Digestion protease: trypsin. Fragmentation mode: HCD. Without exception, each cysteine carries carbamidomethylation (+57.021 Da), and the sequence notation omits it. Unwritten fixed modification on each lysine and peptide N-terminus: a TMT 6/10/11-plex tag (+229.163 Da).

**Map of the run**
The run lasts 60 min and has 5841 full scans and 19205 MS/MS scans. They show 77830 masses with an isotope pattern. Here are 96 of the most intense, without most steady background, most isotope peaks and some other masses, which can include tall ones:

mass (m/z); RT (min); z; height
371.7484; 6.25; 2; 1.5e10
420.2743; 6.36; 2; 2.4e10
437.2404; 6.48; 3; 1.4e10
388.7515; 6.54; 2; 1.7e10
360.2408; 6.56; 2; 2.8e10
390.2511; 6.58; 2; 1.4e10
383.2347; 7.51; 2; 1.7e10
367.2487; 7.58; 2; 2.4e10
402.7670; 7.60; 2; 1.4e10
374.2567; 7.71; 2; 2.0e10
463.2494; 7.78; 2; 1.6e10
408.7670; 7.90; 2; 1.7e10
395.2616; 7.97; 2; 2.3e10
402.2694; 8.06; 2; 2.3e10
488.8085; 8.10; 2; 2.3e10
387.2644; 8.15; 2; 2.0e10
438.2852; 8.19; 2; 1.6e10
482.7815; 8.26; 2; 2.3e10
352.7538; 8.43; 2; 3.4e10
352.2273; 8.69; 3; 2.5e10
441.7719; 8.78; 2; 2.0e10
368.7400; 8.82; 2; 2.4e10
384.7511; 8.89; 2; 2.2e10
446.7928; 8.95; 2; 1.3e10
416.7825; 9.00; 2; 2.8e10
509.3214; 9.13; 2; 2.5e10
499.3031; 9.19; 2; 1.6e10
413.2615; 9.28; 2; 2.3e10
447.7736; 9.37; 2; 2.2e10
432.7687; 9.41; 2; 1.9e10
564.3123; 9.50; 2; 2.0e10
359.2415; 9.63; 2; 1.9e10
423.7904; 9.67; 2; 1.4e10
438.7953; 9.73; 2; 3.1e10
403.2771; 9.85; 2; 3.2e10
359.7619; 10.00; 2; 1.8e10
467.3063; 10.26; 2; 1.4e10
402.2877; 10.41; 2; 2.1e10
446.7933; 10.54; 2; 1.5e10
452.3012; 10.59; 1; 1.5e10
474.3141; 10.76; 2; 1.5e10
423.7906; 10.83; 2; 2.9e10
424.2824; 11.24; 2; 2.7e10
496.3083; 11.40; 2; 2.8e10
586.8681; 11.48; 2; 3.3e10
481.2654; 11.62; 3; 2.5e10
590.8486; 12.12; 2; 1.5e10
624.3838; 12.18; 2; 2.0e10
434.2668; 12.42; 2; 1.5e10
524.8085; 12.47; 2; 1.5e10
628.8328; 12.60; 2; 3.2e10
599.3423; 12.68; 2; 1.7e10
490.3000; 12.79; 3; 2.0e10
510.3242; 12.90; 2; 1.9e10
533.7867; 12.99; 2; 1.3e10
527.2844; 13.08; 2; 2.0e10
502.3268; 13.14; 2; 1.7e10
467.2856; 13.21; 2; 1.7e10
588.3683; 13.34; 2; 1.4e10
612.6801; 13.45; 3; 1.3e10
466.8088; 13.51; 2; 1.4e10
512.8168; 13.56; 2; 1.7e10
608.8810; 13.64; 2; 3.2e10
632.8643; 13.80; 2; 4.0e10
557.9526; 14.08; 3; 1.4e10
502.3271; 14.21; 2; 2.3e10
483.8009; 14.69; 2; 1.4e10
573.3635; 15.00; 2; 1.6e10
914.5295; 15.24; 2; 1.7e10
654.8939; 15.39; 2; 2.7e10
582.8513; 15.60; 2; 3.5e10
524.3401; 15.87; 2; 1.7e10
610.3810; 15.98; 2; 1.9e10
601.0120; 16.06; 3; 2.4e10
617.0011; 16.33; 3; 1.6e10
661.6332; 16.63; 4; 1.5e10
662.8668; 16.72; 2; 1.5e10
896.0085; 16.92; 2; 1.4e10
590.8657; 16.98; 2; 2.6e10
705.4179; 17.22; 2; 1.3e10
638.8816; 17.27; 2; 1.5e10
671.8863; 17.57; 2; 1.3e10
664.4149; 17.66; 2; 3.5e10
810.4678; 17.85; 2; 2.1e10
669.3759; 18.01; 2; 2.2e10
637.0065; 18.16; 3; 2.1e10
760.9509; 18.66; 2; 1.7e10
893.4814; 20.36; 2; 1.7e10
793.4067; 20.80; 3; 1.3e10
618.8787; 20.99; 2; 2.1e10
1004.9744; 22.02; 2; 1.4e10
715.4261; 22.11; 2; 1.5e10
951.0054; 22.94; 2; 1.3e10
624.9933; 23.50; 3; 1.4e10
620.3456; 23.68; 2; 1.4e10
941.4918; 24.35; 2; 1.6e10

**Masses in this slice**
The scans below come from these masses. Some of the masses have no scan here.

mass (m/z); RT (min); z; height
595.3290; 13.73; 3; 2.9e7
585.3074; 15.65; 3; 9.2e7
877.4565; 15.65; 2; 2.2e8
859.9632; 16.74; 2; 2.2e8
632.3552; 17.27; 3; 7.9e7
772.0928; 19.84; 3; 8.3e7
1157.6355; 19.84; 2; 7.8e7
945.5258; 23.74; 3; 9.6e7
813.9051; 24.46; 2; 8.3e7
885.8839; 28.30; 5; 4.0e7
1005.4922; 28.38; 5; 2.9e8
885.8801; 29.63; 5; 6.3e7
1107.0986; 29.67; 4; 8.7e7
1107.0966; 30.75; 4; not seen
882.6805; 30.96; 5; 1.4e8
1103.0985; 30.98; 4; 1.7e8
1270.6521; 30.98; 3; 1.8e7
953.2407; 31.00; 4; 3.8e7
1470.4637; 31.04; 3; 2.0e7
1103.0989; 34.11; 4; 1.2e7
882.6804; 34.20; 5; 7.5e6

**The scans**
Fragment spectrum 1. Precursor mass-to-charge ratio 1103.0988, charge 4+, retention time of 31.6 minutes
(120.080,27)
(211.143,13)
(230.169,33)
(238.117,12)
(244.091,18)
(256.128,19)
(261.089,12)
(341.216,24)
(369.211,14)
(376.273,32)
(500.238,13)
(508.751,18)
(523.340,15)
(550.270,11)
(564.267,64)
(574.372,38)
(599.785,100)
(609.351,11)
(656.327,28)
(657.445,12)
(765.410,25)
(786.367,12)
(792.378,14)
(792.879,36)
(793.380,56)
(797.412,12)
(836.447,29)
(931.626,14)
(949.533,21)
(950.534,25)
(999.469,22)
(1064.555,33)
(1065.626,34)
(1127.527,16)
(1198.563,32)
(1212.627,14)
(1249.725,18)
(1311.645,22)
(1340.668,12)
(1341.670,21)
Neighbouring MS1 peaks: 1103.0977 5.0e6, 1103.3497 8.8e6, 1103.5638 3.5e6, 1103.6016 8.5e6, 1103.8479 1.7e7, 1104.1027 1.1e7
What each peak is:
y1 +K	376.273
y3 +PT	574.372
y4 +K	931.626
y14^2	1065.626
y18^2	1249.725
b3 +HLE	609.351
b5 +GM	797.412
b7 +SD	999.469
b7^2	500.238
b8 +Q	1127.527
b8^2	564.267
b9 +A	1198.563
b9^2	599.785
b10 +I	1311.645
b10^2	656.327
b12^2 +ME	786.367
int(LP)	211.143
int(PTG-H2O)	238.117
int(DQ)	244.091
int(PTG)	256.128
int(ME)	261.089
int(LNL)	341.216
int(LPTG)	369.211
whole tag	230.169
Peptide call: HLEGMSDQAIMELNLPTGIPIVYELNQELKPTK
Confidence in the match: very likely, 90%
Close rivals: none

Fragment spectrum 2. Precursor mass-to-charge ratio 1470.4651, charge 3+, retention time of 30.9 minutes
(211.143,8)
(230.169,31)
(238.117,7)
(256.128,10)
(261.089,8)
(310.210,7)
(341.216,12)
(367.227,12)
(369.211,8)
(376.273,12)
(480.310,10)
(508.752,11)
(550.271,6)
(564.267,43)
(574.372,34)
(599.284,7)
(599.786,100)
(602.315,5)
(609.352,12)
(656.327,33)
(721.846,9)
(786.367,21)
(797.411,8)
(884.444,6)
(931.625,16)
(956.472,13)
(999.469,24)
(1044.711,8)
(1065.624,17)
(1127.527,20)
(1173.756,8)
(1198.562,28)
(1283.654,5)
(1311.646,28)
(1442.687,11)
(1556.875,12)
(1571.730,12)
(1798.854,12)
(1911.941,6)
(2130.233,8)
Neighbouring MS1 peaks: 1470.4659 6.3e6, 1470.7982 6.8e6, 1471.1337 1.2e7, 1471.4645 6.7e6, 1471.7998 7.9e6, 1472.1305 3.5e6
Same neutral mass as scan 1, at another charge. Shared peaks include scan 1's b9^2, b10, b10^2, b12^2, y1, y3, y4 and y14^2.
What each peak is:
y1 +K	376.273
y3 +PT	574.372
y4 +K	931.625
y5 +L	1044.711
y6 +E	1173.756
y14	2130.233
y14^2	1065.624
b1 +H	367.227
b2 +L	480.310
b3 +E	609.352
b5 +GM	797.411
b6 +S	884.444
b7 +D	999.469
b8 +Q	1127.527
b8^2	564.267
b9 +A	1198.562
b9^2	599.786
b10 +I	1311.646
b10^2	656.327
b11 +M	1442.687
b11^2	721.846
b12 +E	1571.730
b12^2	786.367
b14 +LN	1798.854
b15 +L	1911.941
b15^2	956.472
a10	1283.654
int(LP)	211.143
int(PTG-H2O)	238.117
int(PTG)	256.128
int(ME)	261.089
int(PIV)	310.210
int(LNL)	341.216
int(LPTG)	369.211
int(PIVYE)	602.315
whole tag	230.169
Peptide call: HLEGMSDQAIMELNLPTGIPIVYELNQELKPTK
Confidence in the match: near certain, 99%
Close rivals: none

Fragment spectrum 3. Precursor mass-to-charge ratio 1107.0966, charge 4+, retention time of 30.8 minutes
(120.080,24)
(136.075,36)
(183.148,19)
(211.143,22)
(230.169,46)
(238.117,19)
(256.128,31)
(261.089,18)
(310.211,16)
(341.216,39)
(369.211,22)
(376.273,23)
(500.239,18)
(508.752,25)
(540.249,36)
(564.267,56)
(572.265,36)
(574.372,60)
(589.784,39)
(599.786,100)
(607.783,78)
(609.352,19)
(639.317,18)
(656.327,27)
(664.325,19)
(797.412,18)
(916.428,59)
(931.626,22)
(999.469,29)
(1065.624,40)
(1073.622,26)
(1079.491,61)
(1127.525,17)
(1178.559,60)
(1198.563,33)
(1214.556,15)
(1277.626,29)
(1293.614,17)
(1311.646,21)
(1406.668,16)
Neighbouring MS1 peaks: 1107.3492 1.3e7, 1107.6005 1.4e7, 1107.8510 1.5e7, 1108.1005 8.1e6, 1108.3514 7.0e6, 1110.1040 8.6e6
Compared with scan 2, the neutral mass is about 15.98 Da heavier. The peaks in common include scan 2's b9, b9^2, b10, b10^2, y1, y3, y4 and y14^2.
What each peak is:
y1 +K	376.273
y3 +PT	574.372
y4 +K	931.626
y14^2	1065.624
b3 +HLE	609.352
b5 +GM	797.412
b7 +SD	999.469
b7^2	500.239
b8 +Q	1127.525
b8^2	564.267
b9 +A	1198.563
b9^2	599.786
b10 +I	1311.646
b10^2	656.327
int(PTG-H2O)	238.117
int(PTG)	256.128
int(PIV)	310.211
int(LNL)	341.216
int(LPTG)	369.211
Y immonium	136.075
whole tag	230.169
Peptide call: HLEGMSDQAIM(+15.99)ELNLPTGIPIVYELNQELKPTK
Confidence in the match: toss-up, 55%
Close rivals: HLEGMSDQAIMELNLP(+15.99)TGIPIVYELNQELKPTK [long shot, 20%]; HLEGMSDQAIMELNLPTGIP(+15.99)IVYELNQELKPTK [long shot, 15%]
The peaks do not settle the modification site.

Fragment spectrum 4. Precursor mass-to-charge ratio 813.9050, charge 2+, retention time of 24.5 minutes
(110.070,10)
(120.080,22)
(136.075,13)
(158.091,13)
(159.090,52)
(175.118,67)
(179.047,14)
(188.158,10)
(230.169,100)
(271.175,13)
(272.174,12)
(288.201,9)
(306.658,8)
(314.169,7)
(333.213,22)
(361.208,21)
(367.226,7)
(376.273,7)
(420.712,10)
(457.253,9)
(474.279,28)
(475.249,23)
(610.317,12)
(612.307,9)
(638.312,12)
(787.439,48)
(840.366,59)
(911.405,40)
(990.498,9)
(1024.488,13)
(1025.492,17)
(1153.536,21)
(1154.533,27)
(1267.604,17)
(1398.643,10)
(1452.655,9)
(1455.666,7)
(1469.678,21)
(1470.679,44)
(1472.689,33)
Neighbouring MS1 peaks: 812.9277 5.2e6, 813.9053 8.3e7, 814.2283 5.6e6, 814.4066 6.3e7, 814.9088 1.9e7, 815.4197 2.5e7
What each peak is:
y1 +R	175.118
y2 +L	288.201
y3 +W	474.279
y6 +AIE	787.439
b1 +M	361.208
b2 +N	475.249
b3 +Y	638.312
b5 +SD	840.366
b6 +A	911.405
b7 +I	1024.488
b8 +E	1153.536
y1-NH3	158.091
y2-NH3	271.175
y3-NH3	457.253
a1	333.213
a3	610.317
int(AIE)	314.169
Y immonium	136.075
W immonium	159.090
whole tag	230.169
b8 isotope	1154.533
Peptide call: MNYSDAIEWLR
Confidence in the match: near certain, 99%
Close rivals: none

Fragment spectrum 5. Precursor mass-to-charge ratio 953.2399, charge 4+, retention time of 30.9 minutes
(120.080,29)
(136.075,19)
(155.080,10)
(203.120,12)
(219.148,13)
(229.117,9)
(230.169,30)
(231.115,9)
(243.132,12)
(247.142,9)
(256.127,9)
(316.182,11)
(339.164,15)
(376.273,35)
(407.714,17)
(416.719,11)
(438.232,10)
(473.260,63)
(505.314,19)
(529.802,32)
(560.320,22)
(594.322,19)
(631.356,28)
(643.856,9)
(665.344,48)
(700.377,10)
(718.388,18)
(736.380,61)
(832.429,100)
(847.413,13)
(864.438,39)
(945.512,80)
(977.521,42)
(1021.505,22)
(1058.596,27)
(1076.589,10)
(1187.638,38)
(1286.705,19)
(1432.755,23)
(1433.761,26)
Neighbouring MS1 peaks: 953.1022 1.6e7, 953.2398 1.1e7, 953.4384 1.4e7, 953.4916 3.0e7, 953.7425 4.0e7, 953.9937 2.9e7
What each peak is:
y1 +K	376.273
y2 +E	505.314
y3 +C	665.344
y4 +A	736.380
y5 +Q	864.438
y6 +L	977.521
y7 +V	1076.589
y11	1432.755
b4	560.320
b5 +A	631.356
b6 +S	718.388
b7 +N	832.429
b8 +L	945.512
b9 +I	1058.596
b10 +E	1187.638
b11 +V	1286.705
b12 +F	1433.761
y5-NH3	847.413
b6-H2O	700.377
int(PG)	155.080
int(VM-CO)	203.120
int(VF-CO)	219.148
int(EV)	229.117
int(VM)	231.115
int(IE)	243.132
int(VF)	247.142
int(PGT)	256.127
F immonium	120.080
whole tag	230.169
Peptide call: TGTAASNLIEVFVDGQSVMVEPGTTVLQACEK
Confidence in the match: near certain, 99%
Close rivals: none

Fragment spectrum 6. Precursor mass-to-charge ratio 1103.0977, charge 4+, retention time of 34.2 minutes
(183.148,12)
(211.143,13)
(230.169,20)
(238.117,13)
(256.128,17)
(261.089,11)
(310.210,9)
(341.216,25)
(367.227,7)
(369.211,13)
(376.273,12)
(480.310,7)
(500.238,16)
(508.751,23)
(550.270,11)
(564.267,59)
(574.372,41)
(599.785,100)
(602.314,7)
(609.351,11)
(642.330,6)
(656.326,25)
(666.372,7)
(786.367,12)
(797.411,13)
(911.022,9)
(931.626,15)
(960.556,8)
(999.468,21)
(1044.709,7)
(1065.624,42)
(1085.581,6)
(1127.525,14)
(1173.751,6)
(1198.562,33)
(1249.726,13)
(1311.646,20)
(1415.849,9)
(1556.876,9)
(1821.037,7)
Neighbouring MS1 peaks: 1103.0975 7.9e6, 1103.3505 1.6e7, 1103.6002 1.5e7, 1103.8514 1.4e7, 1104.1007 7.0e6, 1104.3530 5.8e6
The same precursor as scan 1, but 3 min later. Shared peaks include scan 1's b10, b10^2, b12^2, y1, y3, y4, y14^2 and y18^2.
What each peak is:
y1 +K	376.273
y3 +PT	574.372
y4 +K	931.626
y5 +L	1044.709
y6 +E	1173.751
y8 +NQ	1415.849
y11 +YEL	1821.037
y11^2	911.022
y12^2 +V	960.556
y14^2 +PI	1065.624
y18^2	1249.726
b1 +H	367.227
b2 +L	480.310
b3 +E	609.351
b4 +G	666.372
b5 +M	797.411
b7 +SD	999.468
b7^2	500.238
b8 +Q	1127.525
b8^2	564.267
b9 +A	1198.562
b9^2	599.785
b10 +I	1311.646
b10^2	656.326
b12^2 +ME	786.367
int(LP-CO)	183.148
int(LP)	211.143
int(PTG-H2O)	238.117
int(PTG)	256.128
int(ME)	261.089
int(PIV)	310.210
int(LNL)	341.216
int(LPTG)	369.211
int(PIVYE)	602.314
whole tag	230.169
Peptide call: HLEGMSDQAIMELNLPTGIPIVYELNQELKPTK
Confidence in the match: near certain, 99%
Close rivals: none

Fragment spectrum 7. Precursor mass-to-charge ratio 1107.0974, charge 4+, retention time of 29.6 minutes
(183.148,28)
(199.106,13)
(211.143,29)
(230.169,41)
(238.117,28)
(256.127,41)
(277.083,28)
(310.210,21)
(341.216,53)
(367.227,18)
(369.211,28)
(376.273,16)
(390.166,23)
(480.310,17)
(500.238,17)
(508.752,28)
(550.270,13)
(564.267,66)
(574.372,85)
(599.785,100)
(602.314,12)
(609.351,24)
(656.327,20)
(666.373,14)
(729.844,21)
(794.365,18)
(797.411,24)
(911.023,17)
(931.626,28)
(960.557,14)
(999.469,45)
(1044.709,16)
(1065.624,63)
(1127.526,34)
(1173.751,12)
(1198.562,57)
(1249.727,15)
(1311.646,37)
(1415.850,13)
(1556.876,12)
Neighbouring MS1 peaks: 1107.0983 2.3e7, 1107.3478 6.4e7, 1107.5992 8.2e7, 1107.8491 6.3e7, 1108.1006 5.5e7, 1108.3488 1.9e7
Against scan 2, the neutral mass is about 15.99 Da heavier. Shared peaks include scan 2's b10, b10^2, y1, y3, y4, y5, y6 and y14^2. Shifted by that mass, divided by the ion's charge: that scan's b11^2 to 729.844, b12^2 to 794.365.
What each peak is:
y1 +K	376.273
y3 +PT	574.372
y4 +K	931.626
y5 +L	1044.709
y6 +E	1173.751
y8 +NQ	1415.850
y11^2 +YEL	911.023
y12^2 +V	960.557
y14^2 +PI	1065.624
y18^2	1249.727
b1 +H	367.227
b2 +L	480.310
b3 +E	609.351
b4 +G	666.373
b5 +M	797.411
b7 +SD	999.469
b7^2	500.238
b8 +Q	1127.526
b8^2	564.267
b9 +A	1198.562
b9^2	599.785
b10 +I	1311.646
b10^2	656.327
b11^2 +M(+15.99)	729.844
b12^2 +E	794.365
int(LP-CO)	183.148
int(PT)	199.106
int(LP)	211.143
int(PTG-H2O)	238.117
int(PTG)	256.127
int(M(+15.99)E)	277.083
int(PIV)	310.210
int(LNL)	341.216
int(LPTG)	369.211
int(IM(+15.99)E)	390.166
int(PIVYE)	602.314
whole tag	230.169
Peptide call: HLEGMSDQAIM(+15.99)ELNLPTGIPIVYELNQELKPTK
Confidence in the match: near certain, 99%
Close rivals: none

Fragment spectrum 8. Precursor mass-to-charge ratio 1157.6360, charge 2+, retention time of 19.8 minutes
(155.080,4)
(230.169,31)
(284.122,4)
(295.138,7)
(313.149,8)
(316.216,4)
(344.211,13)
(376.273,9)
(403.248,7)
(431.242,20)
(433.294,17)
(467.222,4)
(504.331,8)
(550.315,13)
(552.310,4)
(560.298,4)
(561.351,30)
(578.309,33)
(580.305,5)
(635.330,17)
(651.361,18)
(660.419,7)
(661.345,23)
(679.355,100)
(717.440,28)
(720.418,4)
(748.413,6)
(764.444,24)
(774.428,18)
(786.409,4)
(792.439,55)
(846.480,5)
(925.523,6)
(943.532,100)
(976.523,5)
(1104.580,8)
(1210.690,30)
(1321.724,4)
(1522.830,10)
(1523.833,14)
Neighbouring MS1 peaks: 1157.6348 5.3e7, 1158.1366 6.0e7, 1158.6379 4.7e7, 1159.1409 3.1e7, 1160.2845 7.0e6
What each peak is:
y1 +K	376.273
y2 +G	433.294
y3 +A	504.331
y4 +G	561.351
y5 +V	660.419
y6 +G	717.440
y7 +E	846.480
y8 +P	943.532
y11 +PGI	1210.690
y14 +PSQ	1522.830
b1 +N	344.211
b2 +S	431.242
b3 +F	578.309
b4 +T	679.355
b5 +I	792.439
b7 +PS	976.523
b8 +Q	1104.580
y8-H2O	925.523
y12-NH3	1321.724
b3-H2O	560.298
b4-H2O	661.345
b5-H2O	774.428
a1	316.216
a2	403.248
a3	550.315
a4	651.361
a5	764.444
int(PG)	155.080
int(PEG)	284.122
int(PSQ-H2O)	295.138
int(PSQ)	313.149
int(PSQPG)	467.222
int(PSQPGI)	580.305
whole tag	230.169
y14 isotope	1523.833
Peptide call: NSFTIPSQPGIPEGVGAGK
Confidence in the match: near certain, 99%
Close rivals: none

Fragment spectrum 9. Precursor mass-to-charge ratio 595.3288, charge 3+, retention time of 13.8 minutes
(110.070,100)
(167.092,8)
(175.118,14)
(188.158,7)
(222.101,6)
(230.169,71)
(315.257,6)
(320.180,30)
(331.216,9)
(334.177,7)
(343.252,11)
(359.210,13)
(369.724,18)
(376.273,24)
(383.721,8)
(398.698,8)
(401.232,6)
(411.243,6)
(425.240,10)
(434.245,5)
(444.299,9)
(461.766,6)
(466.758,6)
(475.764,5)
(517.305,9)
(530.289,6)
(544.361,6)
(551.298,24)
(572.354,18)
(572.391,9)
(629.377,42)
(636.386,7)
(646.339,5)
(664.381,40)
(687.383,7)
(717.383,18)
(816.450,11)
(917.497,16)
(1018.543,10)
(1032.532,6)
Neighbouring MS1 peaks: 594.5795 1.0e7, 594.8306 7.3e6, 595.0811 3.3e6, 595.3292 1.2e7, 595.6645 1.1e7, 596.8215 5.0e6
What each peak is:
y1 +R	175.118
y4 +LTQ	517.305
y6 +AE	717.383
y7 +V	816.450
y8 +T	917.497
y9 +T	1018.543
b1 +L	343.252
b2 +T	444.299
b3 +Q	572.354
b4 +G	629.377
b5^2 +H	383.721
b6^2 +T	434.245
b6-H2O^2	425.240
b7-H2O^2	475.764
a1	315.257
a3	544.361
H immonium	110.070
whole tag	230.169
Peptide call: LTQGHTTVAELTQR
Confidence in the match: near certain, 99%
Close rivals: none

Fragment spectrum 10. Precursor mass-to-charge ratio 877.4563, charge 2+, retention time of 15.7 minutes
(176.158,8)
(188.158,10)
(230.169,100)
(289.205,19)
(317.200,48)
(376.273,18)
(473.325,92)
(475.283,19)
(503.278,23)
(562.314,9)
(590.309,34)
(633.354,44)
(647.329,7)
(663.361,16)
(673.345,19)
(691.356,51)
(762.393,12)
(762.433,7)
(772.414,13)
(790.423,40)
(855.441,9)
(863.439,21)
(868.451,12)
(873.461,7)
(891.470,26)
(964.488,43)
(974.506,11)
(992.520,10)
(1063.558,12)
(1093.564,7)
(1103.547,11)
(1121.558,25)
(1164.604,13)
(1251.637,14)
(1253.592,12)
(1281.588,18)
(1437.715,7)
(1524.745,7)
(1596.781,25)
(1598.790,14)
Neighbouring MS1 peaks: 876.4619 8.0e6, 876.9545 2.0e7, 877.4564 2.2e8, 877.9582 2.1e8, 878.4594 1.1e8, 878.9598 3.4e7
What each peak is:
y1 +K	376.273
y2 +P	473.325
y3 +C	633.354
y4 +E	762.393
y5 +T	863.439
y6 +T	964.488
y7 +V	1063.558
y8 +T	1164.604
y9 +S	1251.637
y10 +W	1437.715
b1 +S	317.200
b2 +W	503.278
b3 +S	590.309
b4 +T	691.356
b5 +V	790.423
b6 +T	891.470
b7 +T	992.520
b8 +E	1121.558
b9 +C	1281.588
b4-H2O	673.345
b5-H2O	772.414
b6-H2O	873.461
b7-H2O	974.506
b8-H2O	1103.547
a1	289.205
a2	475.283
a3	562.314
a4	663.361
a5	762.433
a8	1093.564
a9	1253.592
precursor-H2O^2	868.451
whole tag	230.169
Peptide call: SWSTVTTECPK
Confidence in the match: near certain, 99%
Close rivals: none

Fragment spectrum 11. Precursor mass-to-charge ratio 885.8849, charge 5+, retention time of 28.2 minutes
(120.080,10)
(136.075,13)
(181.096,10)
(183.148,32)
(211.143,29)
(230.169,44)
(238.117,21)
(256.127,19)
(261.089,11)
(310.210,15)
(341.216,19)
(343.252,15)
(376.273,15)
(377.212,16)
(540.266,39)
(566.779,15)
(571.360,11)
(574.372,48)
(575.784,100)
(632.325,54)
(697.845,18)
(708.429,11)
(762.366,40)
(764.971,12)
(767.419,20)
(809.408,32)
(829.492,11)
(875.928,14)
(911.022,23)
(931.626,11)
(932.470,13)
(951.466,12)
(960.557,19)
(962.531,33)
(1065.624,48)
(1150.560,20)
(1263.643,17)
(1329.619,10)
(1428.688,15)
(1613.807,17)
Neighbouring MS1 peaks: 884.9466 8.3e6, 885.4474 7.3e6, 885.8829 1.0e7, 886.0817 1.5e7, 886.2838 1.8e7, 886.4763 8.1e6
What each peak is:
y1 +K	376.273
y3 +PT	574.372
y4 +K	931.626
y8^2	708.429
y9^2 +L	764.971
y10^2 +E	829.492
y11^2 +Y	911.022
y12^2 +V	960.557
y14^2 +PI	1065.624
int(PTG-H2O)	238.117
int(PTG)	256.127
int(PIV)	310.210
int(LNL)	341.216
Y immonium	136.075
whole tag	230.169
Peptide call: HLEGMSDQAIM(+15.99)ELNLPTGIPIVYELNQELKPTK
Confidence in the match: toss-up, 45%
Close rivals: HLEGM(+15.99)SDQAIMELNLPTGIPIVYELNQELKPTK [long shot, 35%]; HLEGMSDQAIMELNLP(+15.99)TGIPIVYELNQELKPTK [long shot, 5%]; H(+15.99)LEGMSDQAIMELNLPTGIPIVYELNQELKPTK [long shot, 5%]
The peaks do not settle the modification site.

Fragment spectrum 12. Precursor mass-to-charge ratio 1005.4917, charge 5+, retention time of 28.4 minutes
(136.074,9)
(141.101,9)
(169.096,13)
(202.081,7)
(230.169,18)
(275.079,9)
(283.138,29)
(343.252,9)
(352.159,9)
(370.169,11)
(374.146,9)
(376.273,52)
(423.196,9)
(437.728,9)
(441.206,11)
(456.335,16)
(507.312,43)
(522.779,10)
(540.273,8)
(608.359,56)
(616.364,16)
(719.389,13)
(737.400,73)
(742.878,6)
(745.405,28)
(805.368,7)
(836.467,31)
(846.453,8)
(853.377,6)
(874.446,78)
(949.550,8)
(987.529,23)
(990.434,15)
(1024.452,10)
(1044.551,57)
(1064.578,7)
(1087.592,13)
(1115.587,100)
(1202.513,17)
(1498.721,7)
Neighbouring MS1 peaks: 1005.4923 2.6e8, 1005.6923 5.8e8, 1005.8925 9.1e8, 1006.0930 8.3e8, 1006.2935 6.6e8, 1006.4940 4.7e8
What each peak is: no ion series assigned
Peptide call: none found

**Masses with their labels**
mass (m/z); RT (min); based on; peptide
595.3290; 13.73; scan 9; LTQGHTTVAELTQR
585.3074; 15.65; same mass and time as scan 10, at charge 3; SWSTVTTECPK
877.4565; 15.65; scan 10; SWSTVTTECPK
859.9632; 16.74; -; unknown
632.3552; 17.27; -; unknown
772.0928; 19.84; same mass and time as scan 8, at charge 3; NSFTIPSQPGIPEGVGAGK
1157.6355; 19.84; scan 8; NSFTIPSQPGIPEGVGAGK
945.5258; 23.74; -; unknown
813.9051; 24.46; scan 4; MNYSDAIEWLR
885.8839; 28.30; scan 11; HLEGMSDQAIM(+15.99)ELNLPTGIPIVYELNQELKPTK (site uncertain)
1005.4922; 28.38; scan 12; unknown
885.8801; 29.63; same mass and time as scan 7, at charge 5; HLEGMSDQAIM(+15.99)ELNLPTGIPIVYELNQELKPTK
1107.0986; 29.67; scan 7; HLEGMSDQAIM(+15.99)ELNLPTGIPIVYELNQELKPTK
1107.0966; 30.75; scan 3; HLEGMSDQAIM(+15.99)ELNLPTGIPIVYELNQELKPTK (site uncertain)
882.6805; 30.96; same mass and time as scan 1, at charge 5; HLEGMSDQAIMELNLPTGIPIVYELNQELKPTK
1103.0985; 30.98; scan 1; HLEGMSDQAIMELNLPTGIPIVYELNQELKPTK
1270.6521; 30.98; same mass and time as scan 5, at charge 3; TGTAASNLIEVFVDGQSVMVEPGTTVLQACEK
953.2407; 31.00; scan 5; TGTAASNLIEVFVDGQSVMVEPGTTVLQACEK
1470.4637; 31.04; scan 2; HLEGMSDQAIMELNLPTGIPIVYELNQELKPTK
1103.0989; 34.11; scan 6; HLEGMSDQAIMELNLPTGIPIVYELNQELKPTK
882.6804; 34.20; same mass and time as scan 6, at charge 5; HLEGMSDQAIMELNLPTGIPIVYELNQELKPTK